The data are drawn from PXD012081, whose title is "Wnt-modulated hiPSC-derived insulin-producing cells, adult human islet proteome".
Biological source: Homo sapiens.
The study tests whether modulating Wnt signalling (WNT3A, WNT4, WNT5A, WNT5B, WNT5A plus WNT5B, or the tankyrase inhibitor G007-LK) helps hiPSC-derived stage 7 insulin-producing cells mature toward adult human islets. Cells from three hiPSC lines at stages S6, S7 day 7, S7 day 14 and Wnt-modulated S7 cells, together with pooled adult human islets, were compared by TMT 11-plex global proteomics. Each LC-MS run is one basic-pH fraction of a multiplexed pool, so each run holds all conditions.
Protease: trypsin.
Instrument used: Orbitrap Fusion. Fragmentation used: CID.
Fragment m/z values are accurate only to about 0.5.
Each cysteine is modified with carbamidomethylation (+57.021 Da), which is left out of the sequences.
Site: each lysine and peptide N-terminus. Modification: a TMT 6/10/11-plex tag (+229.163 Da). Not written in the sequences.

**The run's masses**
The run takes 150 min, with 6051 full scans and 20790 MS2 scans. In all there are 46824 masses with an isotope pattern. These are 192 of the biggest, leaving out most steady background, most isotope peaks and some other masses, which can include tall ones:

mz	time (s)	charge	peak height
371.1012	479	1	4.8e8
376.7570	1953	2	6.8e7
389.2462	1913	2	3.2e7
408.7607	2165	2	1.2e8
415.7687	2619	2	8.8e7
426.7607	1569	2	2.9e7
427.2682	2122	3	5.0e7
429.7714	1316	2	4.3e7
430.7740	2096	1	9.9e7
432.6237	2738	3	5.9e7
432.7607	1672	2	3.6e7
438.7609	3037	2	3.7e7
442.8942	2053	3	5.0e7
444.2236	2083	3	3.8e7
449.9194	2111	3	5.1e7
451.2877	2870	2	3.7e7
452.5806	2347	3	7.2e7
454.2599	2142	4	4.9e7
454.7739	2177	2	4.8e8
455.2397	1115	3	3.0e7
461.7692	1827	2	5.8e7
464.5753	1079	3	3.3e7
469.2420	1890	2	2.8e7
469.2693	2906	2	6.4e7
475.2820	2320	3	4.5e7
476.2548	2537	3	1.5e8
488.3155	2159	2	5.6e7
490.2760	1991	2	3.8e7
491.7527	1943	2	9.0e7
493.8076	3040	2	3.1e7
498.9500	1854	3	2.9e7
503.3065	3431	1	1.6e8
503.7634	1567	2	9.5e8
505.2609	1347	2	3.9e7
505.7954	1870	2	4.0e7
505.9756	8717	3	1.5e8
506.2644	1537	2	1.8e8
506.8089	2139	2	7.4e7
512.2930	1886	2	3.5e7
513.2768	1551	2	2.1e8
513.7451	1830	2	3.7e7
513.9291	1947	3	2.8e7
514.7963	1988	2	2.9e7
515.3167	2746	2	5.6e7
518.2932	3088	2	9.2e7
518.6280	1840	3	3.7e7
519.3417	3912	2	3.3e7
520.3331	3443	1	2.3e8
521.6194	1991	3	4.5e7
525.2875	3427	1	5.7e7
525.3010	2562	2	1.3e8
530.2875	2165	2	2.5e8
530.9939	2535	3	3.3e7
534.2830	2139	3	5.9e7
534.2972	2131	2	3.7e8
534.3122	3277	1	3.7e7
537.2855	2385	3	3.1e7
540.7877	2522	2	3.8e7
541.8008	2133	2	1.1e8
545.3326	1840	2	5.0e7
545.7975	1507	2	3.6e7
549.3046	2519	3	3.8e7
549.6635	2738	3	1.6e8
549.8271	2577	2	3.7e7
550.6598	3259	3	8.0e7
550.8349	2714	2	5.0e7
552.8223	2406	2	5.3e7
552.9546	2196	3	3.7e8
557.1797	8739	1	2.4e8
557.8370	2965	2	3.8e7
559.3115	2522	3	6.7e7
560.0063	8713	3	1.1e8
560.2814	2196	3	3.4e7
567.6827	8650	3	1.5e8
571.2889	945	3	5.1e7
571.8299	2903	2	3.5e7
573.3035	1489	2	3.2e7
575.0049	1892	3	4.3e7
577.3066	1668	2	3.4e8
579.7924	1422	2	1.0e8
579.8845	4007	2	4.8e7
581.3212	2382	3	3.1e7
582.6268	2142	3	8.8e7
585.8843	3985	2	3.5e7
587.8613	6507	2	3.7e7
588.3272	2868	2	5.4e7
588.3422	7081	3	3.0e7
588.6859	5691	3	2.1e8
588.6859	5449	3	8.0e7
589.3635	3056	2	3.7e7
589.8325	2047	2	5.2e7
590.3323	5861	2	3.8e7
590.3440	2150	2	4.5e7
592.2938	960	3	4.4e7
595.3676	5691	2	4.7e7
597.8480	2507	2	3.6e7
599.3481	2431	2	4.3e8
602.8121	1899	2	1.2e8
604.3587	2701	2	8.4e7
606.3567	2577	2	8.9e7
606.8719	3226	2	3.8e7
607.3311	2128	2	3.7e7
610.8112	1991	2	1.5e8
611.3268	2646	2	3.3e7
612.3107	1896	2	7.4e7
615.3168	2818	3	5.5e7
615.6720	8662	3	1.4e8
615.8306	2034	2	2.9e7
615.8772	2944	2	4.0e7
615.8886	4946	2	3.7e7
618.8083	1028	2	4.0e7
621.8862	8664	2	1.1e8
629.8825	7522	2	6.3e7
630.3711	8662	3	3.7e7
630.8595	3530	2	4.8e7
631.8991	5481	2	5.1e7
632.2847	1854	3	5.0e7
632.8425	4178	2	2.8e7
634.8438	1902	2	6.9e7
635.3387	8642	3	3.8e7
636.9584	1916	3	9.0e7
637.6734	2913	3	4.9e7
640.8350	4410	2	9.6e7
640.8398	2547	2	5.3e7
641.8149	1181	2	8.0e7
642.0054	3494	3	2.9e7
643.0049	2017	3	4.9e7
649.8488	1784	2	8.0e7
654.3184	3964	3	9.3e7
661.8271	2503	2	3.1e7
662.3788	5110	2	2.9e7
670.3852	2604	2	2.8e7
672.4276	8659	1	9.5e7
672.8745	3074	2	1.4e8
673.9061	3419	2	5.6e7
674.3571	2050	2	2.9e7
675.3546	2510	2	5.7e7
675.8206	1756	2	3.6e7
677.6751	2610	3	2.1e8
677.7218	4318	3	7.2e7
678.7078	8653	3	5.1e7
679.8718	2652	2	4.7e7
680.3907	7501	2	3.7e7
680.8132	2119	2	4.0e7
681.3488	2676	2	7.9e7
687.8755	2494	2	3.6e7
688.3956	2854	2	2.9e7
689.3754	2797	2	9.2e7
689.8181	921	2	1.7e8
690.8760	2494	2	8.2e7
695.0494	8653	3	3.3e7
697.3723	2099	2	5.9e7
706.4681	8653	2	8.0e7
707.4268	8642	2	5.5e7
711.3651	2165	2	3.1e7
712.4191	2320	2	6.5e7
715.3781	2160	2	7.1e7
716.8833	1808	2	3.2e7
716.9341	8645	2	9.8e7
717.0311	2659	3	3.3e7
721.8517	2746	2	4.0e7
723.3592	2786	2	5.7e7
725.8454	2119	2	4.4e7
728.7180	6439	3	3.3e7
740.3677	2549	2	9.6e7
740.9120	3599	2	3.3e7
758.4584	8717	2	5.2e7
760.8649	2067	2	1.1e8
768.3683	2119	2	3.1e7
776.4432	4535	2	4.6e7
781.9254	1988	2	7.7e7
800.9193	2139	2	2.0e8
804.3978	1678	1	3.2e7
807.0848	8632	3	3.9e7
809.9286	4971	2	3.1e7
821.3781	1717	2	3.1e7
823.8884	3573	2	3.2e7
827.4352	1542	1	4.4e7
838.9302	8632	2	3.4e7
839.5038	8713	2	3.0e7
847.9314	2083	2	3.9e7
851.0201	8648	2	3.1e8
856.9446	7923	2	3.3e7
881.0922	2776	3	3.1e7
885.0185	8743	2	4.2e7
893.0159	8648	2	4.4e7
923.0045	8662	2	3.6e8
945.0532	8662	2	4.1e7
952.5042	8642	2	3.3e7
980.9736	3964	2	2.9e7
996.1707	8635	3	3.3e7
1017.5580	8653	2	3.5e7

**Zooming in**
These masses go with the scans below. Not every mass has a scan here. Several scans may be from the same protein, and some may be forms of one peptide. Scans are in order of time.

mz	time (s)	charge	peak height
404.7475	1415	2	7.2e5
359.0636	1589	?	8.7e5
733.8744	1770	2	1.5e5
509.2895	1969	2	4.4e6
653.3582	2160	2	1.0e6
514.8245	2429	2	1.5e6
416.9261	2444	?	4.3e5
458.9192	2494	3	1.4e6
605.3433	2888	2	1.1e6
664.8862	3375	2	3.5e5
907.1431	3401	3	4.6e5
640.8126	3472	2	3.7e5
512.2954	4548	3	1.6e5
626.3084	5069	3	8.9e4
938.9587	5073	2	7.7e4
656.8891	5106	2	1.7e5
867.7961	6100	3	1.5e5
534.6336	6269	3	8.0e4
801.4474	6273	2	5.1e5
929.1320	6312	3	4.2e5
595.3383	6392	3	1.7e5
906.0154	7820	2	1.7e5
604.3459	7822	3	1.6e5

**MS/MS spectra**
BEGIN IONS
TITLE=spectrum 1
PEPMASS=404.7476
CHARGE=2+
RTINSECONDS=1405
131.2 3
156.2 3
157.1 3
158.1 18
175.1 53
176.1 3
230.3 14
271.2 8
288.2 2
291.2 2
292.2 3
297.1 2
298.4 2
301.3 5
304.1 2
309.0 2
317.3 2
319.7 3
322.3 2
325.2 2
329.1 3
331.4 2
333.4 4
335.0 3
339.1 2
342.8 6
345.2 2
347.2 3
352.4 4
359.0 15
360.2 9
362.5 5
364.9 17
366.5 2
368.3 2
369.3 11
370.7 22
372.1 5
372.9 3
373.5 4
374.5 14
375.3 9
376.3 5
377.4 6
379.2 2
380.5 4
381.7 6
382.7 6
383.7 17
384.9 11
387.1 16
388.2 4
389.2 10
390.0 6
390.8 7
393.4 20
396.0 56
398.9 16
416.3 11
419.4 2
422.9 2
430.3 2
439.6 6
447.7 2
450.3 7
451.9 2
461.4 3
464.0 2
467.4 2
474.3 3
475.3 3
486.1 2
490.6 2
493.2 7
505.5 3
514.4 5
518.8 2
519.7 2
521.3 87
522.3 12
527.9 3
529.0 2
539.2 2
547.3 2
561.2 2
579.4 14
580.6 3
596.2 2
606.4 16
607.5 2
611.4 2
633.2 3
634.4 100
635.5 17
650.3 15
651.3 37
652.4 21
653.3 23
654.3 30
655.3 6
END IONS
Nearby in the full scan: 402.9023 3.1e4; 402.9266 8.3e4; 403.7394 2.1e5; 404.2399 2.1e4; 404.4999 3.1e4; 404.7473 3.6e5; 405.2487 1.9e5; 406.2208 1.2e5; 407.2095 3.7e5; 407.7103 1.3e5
Candidates, best first: unknown

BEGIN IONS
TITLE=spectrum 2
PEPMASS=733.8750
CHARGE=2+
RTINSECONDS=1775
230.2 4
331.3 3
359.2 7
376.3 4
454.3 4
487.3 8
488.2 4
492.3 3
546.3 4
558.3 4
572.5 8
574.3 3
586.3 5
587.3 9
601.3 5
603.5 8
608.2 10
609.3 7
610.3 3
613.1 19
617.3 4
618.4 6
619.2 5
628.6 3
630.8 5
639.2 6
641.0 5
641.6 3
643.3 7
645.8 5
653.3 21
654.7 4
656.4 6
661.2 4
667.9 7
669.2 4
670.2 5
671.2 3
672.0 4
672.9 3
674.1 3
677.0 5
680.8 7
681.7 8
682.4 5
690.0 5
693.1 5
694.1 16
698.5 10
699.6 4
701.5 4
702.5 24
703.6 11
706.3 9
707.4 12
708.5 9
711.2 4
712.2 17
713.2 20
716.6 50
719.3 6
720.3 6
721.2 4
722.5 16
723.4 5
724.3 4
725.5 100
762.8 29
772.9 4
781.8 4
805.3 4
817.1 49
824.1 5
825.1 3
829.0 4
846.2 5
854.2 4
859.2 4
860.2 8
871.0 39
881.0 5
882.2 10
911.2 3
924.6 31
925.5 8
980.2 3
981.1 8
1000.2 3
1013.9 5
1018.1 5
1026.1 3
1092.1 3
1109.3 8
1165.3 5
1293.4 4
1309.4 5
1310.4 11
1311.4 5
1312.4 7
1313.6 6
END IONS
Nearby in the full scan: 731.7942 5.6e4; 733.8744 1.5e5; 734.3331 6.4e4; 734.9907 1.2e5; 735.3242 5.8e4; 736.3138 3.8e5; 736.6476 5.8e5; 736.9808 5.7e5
Candidates, best first:
* EQVGSEGTFQR: very likely
Labelled peaks: a1 = 331.3 | b1 = 359.2 | b2 = 487.3 | a3 = 558.3 | b3 = 586.3 | y5 = 608.2 | b4 = 643.3 | a5 = 702.5 | b5-H2O = 712.2 | b5-NH3 = 713.2 | y6-H2O = 719.3 | y6-NH3 = 720.3 | y6-NH3 M+1 = 721.2

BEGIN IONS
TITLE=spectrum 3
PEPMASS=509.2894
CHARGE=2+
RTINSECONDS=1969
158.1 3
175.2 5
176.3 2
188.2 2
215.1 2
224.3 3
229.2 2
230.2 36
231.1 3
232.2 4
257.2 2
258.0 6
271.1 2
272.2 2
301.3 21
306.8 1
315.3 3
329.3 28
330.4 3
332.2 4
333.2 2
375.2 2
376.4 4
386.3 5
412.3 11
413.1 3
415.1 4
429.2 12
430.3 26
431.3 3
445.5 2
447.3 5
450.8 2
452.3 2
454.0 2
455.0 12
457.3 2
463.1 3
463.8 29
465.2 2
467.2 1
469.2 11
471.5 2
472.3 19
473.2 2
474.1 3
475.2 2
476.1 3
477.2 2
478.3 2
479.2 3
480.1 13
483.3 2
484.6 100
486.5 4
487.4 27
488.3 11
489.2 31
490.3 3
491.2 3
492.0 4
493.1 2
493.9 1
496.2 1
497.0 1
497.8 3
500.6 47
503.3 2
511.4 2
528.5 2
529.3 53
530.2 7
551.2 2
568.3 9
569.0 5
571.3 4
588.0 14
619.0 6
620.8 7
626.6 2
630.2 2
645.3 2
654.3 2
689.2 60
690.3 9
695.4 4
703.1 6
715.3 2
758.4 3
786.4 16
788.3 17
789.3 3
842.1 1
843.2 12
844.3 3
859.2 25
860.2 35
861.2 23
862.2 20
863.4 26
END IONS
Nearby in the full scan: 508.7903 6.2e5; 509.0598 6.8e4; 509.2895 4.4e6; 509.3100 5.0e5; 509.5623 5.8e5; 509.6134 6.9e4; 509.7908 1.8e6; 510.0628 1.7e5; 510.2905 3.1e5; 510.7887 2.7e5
Candidates, best first:
* VTVPCGR: near certain
Labelled peaks: y1 = 175.2 | y2-NH3 = 215.1 | y2 = 232.2 | a1 = 301.3 | b1 = 329.3 | b2-H2O = 412.3 | b2-H2O M+1 = 413.1 | b2 = 430.3 | b2 M+1 = 431.3 | y4 = 489.2 | y4 M+1 = 490.3 | precursor-H2O++ = 500.6 | b3 = 529.3 | b3 M+1 = 530.2 | y5-NH3 = 571.3 | y5 = 588.0 | y6 = 689.2 | y6 M+1 = 690.3 | b5 = 786.4 | b6 = 843.2 | b6 M+1 = 844.3

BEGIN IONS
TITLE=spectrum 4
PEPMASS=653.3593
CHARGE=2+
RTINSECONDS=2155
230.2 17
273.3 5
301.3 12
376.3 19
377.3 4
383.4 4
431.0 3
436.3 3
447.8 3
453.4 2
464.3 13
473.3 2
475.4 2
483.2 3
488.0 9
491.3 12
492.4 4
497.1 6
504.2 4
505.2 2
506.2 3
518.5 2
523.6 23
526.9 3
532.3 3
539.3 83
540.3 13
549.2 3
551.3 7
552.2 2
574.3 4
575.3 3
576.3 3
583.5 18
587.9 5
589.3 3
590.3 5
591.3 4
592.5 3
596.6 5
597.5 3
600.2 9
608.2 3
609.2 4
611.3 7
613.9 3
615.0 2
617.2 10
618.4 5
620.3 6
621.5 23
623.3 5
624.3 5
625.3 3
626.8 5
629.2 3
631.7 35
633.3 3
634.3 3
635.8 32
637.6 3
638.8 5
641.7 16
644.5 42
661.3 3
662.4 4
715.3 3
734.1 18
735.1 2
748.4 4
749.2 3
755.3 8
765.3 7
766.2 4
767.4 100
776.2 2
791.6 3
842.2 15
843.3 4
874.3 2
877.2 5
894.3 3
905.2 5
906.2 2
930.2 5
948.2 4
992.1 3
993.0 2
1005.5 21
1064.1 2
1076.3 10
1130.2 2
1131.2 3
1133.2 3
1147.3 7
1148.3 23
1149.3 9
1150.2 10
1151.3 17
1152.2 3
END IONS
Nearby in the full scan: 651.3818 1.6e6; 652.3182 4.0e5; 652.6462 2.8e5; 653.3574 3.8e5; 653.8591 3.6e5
Candidates, best first:
* AYSTDYK: very likely
Labelled peaks: a1 = 273.3 | b1 = 301.3 | y1 = 376.3 | y1 M+1 = 377.3 | a2 = 436.3 | b2 = 464.3 | y2 = 539.3 | y2 M+1 = 540.3 | b3 = 551.3 | b3 M+1 = 552.2 | precursor-H2O++ = 644.5 | b5 = 767.4 | y6 = 1005.5

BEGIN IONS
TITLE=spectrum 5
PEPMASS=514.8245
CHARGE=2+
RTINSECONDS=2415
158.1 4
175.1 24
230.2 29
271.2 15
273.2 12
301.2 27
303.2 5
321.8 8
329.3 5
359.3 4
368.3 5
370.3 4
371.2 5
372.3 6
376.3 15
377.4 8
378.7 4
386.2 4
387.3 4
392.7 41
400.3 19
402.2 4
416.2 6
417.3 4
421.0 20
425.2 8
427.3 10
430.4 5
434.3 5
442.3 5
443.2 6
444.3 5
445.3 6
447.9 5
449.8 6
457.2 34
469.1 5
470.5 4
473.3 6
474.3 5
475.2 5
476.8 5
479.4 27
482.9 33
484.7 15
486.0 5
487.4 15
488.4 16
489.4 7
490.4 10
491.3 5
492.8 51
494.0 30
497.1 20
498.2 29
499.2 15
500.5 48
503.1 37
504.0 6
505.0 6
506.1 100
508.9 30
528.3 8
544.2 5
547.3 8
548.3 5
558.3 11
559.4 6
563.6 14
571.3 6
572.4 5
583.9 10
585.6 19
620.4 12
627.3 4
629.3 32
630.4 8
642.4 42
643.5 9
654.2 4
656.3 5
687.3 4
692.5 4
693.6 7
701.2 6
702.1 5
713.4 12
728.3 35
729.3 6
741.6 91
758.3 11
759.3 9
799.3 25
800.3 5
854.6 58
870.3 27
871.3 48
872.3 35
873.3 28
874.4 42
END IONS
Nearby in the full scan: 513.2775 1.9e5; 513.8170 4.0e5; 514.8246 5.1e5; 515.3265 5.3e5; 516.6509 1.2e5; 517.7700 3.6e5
Candidates, best first:
* AVGQGVLR: near certain
Labelled peaks: y1-NH3 = 158.1 | y1 = 175.1 | y2-NH3 = 271.2 | a1 = 273.2 | b1 = 301.2 | y3-NH3 = 370.3 | a2 = 372.3 | y3 = 387.3 | b2 = 400.3 | y4-NH3 = 427.3 | b3 = 457.2 | precursor-H2O++ = 506.1 | y6 = 629.3 | y6 M+1 = 630.4 | b5 = 642.4 | b5 M+1 = 643.5 | y7 = 728.3 | y7 M+1 = 729.3 | b7 = 854.6

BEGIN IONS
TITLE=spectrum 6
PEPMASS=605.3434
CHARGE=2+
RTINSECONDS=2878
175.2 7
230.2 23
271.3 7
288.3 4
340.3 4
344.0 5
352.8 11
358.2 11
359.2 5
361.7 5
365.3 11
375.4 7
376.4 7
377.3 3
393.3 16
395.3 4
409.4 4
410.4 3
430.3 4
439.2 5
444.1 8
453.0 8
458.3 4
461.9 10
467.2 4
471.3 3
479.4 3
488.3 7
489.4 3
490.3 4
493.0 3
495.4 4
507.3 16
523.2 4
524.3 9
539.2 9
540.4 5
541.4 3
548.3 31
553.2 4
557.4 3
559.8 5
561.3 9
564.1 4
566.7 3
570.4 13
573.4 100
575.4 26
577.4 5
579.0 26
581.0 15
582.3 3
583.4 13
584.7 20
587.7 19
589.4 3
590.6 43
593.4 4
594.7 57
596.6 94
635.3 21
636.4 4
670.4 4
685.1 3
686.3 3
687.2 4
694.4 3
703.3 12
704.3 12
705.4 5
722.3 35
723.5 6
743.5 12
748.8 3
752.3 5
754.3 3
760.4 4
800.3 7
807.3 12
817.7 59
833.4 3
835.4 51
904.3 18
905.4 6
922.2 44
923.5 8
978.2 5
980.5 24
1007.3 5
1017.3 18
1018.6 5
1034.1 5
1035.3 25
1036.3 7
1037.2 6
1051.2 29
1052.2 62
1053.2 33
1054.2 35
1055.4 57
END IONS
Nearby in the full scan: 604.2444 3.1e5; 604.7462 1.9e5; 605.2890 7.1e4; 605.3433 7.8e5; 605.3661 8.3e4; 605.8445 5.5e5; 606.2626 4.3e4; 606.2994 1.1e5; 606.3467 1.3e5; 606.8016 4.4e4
Candidates, best first:
* YNQSISLR: near certain
Labelled peaks: y1 = 175.2 | y3-NH3 = 358.2 | a1 = 365.3 | y3 = 375.4 | b1 = 393.3 | y4-NH3 = 471.3 | a2 = 479.4 | y4 = 488.3 | b2-NH3 = 490.3 | b2 = 507.3 | y5-H2O = 557.4 | y5 = 575.4 | precursor-H2O++ = 596.6 | b3 = 635.3 | b3 M+1 = 636.4 | y6 = 703.3 | b4-H2O = 704.3 | b4 = 722.3 | y7 = 817.7 | b5 = 835.4 | b6 = 922.2 | b7-NH3 = 1018.6

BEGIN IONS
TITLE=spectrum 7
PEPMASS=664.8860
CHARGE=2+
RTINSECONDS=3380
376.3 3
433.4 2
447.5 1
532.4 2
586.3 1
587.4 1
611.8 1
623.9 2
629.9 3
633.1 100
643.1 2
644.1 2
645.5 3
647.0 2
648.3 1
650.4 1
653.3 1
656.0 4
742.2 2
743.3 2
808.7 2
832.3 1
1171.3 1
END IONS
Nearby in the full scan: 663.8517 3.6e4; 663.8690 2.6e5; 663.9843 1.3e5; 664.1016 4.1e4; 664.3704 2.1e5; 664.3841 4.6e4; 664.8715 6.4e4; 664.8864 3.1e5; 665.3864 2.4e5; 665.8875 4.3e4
Candidates, best first:
* GM[Oxidation]SYIVGK: very likely
Labelled peaks: y1 = 376.3 | y2 = 433.4 | y3 = 532.4 | y4 = 645.5 | precursor-H2O++ = 656.0

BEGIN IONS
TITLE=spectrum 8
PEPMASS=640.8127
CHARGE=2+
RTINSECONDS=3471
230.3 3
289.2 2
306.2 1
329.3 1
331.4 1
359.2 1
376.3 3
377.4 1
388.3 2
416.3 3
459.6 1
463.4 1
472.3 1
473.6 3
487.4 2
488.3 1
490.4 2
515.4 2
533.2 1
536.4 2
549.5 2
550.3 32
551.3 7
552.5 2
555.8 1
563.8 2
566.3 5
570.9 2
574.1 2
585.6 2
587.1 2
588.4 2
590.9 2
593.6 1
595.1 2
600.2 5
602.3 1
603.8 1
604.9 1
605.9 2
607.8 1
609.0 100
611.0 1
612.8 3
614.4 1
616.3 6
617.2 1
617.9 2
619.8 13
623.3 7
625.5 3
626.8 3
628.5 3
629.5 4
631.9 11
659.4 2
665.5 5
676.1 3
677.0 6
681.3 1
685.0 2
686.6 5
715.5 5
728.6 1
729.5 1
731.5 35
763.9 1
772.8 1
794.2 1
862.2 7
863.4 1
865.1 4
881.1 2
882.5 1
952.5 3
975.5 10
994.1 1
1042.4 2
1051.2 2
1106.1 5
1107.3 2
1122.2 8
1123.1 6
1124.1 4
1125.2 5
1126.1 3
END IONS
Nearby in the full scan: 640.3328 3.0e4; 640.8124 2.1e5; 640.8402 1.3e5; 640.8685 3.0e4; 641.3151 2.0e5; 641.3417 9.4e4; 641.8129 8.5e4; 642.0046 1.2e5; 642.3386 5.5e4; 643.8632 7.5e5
Candidates, best first:
* GEAEDMLMR: near certain
Labelled peaks: b2 = 416.3 | y4 = 550.3 | y4 M+1 = 551.3 | a4 = 588.4 | b4 = 616.3 | b4 M+1 = 617.2 | precursor-H2O++ = 631.9 | y5 = 665.5 | b5 = 731.5 | b7 = 975.5

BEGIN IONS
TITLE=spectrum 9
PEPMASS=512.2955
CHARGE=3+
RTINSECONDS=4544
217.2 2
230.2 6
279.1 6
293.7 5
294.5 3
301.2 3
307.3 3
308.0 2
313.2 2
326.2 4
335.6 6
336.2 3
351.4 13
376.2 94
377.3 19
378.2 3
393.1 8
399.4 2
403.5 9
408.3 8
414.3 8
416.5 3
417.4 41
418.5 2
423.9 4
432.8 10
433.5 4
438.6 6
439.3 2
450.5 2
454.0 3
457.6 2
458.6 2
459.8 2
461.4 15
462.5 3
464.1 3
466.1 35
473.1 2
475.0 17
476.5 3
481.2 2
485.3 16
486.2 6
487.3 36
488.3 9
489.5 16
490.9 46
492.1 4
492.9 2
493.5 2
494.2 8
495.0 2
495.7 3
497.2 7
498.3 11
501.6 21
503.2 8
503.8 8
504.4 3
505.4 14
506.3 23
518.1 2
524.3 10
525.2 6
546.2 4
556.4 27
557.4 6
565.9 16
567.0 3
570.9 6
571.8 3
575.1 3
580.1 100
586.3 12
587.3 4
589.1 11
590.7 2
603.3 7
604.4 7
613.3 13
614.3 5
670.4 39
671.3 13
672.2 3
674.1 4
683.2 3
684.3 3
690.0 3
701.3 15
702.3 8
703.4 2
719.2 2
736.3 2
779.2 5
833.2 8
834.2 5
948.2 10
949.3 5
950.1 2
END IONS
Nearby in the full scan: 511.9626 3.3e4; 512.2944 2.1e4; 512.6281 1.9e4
Candidates, best first:
* AQQLYYYK: very likely
Labelled peaks: b1 = 301.2 | y1 = 376.2 | y1 M+1 = 377.3 | b5-H2O++ = 408.3 | b5++ = 417.4 | precursor-H2O+++ = 506.3 | b7++ = 580.1 | b4 = 670.4 | b4 M+1 = 671.3

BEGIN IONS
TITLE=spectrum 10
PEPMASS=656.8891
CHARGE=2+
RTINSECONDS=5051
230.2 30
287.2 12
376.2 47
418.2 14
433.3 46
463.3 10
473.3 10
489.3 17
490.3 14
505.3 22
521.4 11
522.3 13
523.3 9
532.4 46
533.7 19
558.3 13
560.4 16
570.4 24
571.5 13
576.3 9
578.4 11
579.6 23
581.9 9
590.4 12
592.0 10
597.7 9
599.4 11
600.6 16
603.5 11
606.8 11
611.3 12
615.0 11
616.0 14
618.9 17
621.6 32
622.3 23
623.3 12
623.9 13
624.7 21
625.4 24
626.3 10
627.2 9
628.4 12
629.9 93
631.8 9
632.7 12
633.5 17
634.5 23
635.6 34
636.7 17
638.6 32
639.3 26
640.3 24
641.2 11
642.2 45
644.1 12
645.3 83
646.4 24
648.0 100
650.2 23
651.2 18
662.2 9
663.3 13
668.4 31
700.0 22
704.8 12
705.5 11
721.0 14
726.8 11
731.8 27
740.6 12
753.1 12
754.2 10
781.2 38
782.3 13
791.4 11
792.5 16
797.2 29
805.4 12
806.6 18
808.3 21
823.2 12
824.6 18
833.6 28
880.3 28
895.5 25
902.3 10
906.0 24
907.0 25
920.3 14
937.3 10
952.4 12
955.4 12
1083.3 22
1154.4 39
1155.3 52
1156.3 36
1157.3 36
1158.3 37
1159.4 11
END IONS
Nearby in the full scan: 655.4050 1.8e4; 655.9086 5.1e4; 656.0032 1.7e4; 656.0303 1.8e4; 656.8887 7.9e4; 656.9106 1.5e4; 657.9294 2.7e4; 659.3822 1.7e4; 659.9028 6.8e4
Compared with scan 7, the neutral mass is about 15.99 Da lighter. Recurring here: that scan's y1, y2, y3 and y4.
Candidates, best first:
* GMSYIVGK: near certain
Labelled peaks: b1 = 287.2 | y1 = 376.2 | b2 = 418.2 | y2 = 433.3 | b3 = 505.3 | y3 = 532.4 | y4 = 645.3 | y4 M+1 = 646.4 | precursor-H2O++ = 648.0 | b4-H2O = 650.2 | b4 = 668.4 | b5 = 781.2 | b5 M+1 = 782.3 | y5 = 808.3 | y6 = 895.5 | b7 = 937.3

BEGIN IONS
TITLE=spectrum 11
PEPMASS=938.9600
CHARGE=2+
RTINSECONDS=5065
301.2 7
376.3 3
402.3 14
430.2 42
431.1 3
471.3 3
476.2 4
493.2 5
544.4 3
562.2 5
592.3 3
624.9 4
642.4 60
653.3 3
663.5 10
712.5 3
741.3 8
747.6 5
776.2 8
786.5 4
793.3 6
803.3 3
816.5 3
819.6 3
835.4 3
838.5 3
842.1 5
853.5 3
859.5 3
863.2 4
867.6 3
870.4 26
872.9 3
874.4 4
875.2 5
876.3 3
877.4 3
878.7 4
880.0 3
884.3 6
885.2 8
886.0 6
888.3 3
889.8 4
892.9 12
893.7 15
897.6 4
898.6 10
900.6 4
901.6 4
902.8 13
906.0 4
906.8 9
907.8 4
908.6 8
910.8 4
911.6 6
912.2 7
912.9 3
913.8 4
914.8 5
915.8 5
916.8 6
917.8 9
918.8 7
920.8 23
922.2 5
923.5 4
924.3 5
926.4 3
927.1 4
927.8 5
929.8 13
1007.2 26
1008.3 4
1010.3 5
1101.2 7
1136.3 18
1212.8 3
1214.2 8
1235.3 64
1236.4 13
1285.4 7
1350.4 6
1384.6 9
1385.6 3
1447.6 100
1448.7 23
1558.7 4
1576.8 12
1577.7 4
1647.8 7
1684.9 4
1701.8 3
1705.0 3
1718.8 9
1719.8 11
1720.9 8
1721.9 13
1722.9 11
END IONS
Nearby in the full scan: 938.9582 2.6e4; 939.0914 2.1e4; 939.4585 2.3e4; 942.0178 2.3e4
Candidates, best first:
* AEPDVEACIAVCSAR: near certain
Labelled peaks: b1 = 301.2 | a2 = 402.3 | b2 = 430.2 | b2 M+1 = 431.1 | y4-NH3 = 476.2 | y4 = 493.2 | y5 = 592.3 | b4 = 642.4 | y6 = 663.5 | b5 = 741.3 | y7 = 776.2 | b6 = 870.4 | precursor-H2O++ = 929.8 | y9 = 1007.2 | y9 M+1 = 1008.3 | y10 = 1136.3 | y11 = 1235.3 | y11 M+1 = 1236.4 | b10 = 1285.4 | b11 = 1384.6 | b11 M+1 = 1385.6 | y13 = 1447.6 | y13 M+1 = 1448.7 | y14-H2O = 1558.7 | y14 = 1576.8 | y14 M+1 = 1577.7

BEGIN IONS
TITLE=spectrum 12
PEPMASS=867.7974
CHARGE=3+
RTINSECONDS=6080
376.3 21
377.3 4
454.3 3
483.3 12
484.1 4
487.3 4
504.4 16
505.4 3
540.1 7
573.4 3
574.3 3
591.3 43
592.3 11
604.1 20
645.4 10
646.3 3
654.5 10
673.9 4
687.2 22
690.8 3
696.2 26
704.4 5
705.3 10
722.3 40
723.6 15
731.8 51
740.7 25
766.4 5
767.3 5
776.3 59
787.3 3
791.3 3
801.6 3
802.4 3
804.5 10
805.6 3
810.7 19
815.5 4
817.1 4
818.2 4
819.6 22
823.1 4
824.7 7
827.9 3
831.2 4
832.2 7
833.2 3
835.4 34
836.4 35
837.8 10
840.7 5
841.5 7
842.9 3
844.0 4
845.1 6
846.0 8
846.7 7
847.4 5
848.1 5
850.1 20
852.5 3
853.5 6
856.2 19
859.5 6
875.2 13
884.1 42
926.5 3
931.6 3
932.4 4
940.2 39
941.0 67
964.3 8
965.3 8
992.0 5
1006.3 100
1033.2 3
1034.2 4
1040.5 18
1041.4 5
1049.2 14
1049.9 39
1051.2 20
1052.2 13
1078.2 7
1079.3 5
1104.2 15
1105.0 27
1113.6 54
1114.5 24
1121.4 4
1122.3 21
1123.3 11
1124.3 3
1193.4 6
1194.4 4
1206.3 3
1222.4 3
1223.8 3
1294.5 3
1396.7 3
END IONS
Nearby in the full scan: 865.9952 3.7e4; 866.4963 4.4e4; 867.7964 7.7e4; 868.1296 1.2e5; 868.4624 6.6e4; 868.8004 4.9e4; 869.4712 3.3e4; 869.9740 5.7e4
Candidates, best first:
* HSPAGSQALQTTAASELMSQK: near certain
Labelled peaks: y1 = 376.3 | y1 M+1 = 377.3 | b2 = 454.3 | b8++ = 483.3 | y2 = 504.4 | y2 M+1 = 505.4 | y3 = 591.3 | y3 M+1 = 592.3 | b10++ or b4-H2O = 604.1 | b11-H2O++ = 645.4 | b11++ = 654.5 | b12-NH3++ or b12-H2O++ = 696.2 | y4-NH3 or b12++ = 705.3 | y4 = 722.3 | b13++ = 740.7 | b6 = 766.4 | b14++ = 776.3 | b15++ = 819.6 | y5 = 835.4 | b16-H2O++ or b16-NH3++ = 875.2 | b16++ = 884.1 | b17++ = 940.2 | y6 = 964.3 | b18++ = 1006.3 | b19-H2O++ = 1040.5 | b19++ = 1049.9 | b20++ = 1113.6 | y8 = 1122.3 | y8 M+1 = 1123.3 | y10 = 1294.5

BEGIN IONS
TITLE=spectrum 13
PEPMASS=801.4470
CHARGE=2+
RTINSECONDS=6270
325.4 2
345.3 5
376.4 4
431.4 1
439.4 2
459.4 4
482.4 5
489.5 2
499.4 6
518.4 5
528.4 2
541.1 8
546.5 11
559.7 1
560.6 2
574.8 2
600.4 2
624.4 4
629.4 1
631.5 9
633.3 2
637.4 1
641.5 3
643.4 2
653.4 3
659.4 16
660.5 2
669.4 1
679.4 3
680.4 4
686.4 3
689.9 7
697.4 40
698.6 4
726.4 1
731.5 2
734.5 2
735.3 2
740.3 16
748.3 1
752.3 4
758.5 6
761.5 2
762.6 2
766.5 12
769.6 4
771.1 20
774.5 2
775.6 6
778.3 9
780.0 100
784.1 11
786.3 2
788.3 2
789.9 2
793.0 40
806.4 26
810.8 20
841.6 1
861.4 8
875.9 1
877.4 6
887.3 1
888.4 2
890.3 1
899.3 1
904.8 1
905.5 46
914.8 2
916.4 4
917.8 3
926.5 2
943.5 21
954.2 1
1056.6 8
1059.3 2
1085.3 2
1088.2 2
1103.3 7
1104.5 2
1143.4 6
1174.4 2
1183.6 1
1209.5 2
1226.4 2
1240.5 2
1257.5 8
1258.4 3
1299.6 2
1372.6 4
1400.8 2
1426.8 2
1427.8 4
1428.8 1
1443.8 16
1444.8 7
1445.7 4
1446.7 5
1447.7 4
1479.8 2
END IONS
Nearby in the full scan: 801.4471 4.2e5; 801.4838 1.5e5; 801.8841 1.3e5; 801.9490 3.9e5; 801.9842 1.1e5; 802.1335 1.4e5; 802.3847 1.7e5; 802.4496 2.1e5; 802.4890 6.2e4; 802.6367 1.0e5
Candidates, best first:
* DNSLFVPTPVQR: near certain
Labelled peaks: b1 = 345.3 | y4-NH3 = 482.4 | y4 = 499.4 | a3 = 518.4 | a4 = 631.5 | b4 = 659.4 | b4 M+1 = 660.5 | y6-H2O = 679.4 | y6-NH3 = 680.4 | y6 = 697.4 | y6 M+1 = 698.6 | a5 or y7-H2O = 778.3 | b5 = 806.4 | b6-NH3 = 888.4 | b6 = 905.5 | y8 = 943.5 | y9 = 1056.6 | b11 = 1427.8 | b11 M+1 = 1428.8

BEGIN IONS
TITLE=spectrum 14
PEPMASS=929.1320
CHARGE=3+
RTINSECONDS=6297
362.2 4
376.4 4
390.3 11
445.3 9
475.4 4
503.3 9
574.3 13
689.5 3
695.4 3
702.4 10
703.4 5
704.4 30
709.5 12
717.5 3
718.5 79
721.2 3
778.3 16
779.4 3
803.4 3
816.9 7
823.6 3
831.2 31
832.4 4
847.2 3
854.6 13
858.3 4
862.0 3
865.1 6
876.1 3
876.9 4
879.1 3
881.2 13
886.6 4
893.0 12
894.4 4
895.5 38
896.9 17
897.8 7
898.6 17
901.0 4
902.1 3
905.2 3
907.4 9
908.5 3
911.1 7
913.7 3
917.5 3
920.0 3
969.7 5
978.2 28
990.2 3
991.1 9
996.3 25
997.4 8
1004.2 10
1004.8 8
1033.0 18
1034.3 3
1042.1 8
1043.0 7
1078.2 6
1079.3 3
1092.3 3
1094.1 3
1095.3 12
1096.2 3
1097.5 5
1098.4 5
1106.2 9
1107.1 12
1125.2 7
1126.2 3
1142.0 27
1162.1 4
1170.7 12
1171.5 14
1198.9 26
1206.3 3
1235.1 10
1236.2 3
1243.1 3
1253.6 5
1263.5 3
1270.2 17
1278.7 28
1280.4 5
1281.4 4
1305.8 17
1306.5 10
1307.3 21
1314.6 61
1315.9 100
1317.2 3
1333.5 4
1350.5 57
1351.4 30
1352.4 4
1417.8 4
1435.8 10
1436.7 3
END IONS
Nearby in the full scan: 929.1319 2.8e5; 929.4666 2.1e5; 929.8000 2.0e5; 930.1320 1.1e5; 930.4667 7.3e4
Candidates, best first:
* CLAQECSKPQEAFGFEQAAR: near certain
Labelled peaks: y4 = 445.3 | b2 = 503.3 | y5 or b3 = 574.3 | b4 = 702.4 | b4 M+1 = 703.4 | b8++ = 718.5 | y6 = 721.2 | y7 = 778.3 | y7 M+1 = 779.4 | b10++ or b5 = 831.2 | y13++ = 854.6 | b11++ = 895.5 | y8-H2O = 907.4 | y8-H2O M+1 = 908.5 | y15++ = 978.2 | y9 = 996.3 | y9 M+1 = 997.4 | b13++ = 1004.8 | b14++ = 1033.0 | y17++ or b15++ = 1106.2 | y18++ = 1142.0 | b16++ = 1171.5 | y19++ = 1198.9 | b17++ = 1235.1 | y11 = 1253.6 | b19++ = 1306.5 | y12 = 1350.5 | y12 M+1 = 1351.4 | b8 = 1435.8 | b8 M+1 = 1436.7

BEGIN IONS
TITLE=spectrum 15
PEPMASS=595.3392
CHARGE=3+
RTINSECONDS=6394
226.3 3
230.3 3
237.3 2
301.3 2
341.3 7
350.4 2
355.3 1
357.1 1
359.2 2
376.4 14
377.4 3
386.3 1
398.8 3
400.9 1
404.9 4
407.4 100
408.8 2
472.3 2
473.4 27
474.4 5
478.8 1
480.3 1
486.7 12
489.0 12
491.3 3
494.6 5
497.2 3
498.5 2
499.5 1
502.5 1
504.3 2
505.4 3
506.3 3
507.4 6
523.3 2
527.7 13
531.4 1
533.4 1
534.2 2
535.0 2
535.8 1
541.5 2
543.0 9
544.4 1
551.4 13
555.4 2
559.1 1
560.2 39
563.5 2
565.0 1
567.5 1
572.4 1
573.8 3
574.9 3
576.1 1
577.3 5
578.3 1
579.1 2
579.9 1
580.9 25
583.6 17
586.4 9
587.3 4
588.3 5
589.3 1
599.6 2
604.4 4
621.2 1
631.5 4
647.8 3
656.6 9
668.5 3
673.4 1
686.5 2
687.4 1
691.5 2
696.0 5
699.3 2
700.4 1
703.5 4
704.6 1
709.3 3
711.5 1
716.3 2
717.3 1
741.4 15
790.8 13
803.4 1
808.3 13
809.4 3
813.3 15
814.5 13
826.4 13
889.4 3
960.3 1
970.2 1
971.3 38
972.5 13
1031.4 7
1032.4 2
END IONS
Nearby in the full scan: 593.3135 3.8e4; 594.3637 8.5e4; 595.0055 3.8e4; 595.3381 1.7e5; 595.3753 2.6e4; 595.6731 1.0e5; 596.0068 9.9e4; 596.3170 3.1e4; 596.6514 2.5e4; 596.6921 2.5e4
Candidates, best first:
* LGPPDVYPQDPK: near certain
Labelled peaks: y1 = 376.4 | y1 M+1 = 377.4 | b6++ = 404.9 | y5++ = 407.4 | y2 = 473.4 | y2 M+1 = 474.4 | b7++ = 486.7 | y6++ = 489.0 | b3 = 497.2 | y3 = 588.3 | y3 M+1 = 589.3 | b10++ = 656.6 | b5 = 709.3 | b6 = 808.3 | b6 M+1 = 809.4 | y5 = 813.3 | b7 = 971.3 | b7 M+1 = 972.5

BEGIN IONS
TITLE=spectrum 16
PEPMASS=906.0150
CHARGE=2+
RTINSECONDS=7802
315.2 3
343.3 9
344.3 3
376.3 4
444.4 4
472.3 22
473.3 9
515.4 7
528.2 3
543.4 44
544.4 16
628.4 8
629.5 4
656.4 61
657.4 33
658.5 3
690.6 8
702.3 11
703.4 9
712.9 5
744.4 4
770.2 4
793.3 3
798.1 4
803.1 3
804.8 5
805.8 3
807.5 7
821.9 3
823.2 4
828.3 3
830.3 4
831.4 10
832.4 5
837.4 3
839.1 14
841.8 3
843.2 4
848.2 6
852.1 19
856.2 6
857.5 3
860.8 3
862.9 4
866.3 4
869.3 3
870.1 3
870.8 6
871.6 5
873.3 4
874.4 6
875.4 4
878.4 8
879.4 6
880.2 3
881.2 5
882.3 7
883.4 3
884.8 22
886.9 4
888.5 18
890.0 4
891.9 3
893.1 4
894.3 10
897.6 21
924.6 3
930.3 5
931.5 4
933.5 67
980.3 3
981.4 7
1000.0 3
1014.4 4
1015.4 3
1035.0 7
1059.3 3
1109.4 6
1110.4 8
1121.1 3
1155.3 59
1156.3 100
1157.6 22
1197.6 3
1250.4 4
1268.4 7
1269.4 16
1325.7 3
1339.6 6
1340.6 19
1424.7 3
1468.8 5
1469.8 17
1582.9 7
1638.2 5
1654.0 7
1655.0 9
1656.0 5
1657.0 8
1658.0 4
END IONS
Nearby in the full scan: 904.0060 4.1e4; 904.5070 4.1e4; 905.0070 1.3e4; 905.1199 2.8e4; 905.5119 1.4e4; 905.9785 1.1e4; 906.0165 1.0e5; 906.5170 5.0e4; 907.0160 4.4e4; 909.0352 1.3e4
Candidates, best first:
* LEALPQVESQVAAAR: near certain
Labelled peaks: a1 = 315.2 | b1 = 343.3 | b2 = 472.3 | b2 M+1 = 473.3 | b3 = 543.4 | b3 M+1 = 544.4 | a4 = 628.4 | b4 = 656.4 | b4 M+1 = 657.4 | y7 = 702.3 | y8 = 831.4 | y8 M+1 = 832.4 | y13 = 1339.6 | y14 = 1468.8

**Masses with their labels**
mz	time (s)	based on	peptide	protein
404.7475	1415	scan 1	unknown	-
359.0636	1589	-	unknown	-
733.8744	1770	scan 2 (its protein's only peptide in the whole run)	EQVGSEGTFQR	AGGF1 (rests on one peptide)
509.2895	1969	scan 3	VTVPCGR	NFXL1
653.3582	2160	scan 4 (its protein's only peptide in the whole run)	AYSTDYK	MAP3K13 (rests on one peptide)
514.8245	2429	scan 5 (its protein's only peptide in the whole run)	AVGQGVLR	AP5Z1 (rests on one peptide)
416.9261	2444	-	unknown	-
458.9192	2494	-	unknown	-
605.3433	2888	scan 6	YNQSISLR	XPR1
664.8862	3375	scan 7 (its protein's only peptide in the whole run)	GM[Oxidation]SYIVGK	NT5DC3 (rests on one peptide)
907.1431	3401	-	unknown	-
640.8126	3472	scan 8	GEAEDMLMR	PLCG2
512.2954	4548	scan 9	AQQLYYYK	ARHGAP25 (or a close relative)
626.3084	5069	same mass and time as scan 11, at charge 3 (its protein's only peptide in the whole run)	AEPDVEACIAVCSAR	ARHGEF17 (rests on one peptide)
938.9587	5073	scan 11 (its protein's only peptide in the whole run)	AEPDVEACIAVCSAR	ARHGEF17 (rests on one peptide)
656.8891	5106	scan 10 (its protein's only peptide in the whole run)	GMSYIVGK	NT5DC3 (rests on one peptide)
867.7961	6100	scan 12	HSPAGSQALQTTAASELMSQK	NFXL1
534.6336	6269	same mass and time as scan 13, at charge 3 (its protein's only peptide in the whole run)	DNSLFVPTPVQR	PHYHD1 (rests on one peptide)
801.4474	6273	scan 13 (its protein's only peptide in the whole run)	DNSLFVPTPVQR	PHYHD1 (rests on one peptide)
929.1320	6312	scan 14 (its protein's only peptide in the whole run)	CLAQECSKPQEAFGFEQAAR	KDM5B (rests on one peptide)
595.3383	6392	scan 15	LGPPDVYPQDPK	MED12 (or a close relative)
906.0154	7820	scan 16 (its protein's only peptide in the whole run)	LEALPQVESQVAAAR	KDM5A (rests on one peptide)
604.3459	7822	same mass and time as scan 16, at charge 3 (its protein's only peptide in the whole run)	LEALPQVESQVAAAR	KDM5A (rests on one peptide)

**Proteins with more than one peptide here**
- Scans 3 and 12: 2 peptides of NF-X1-type zinc finger protein NFXL1 (NFXL1, Q6ZNB6). These scans cover residues 64-84 and 535-541 of its 911 residues.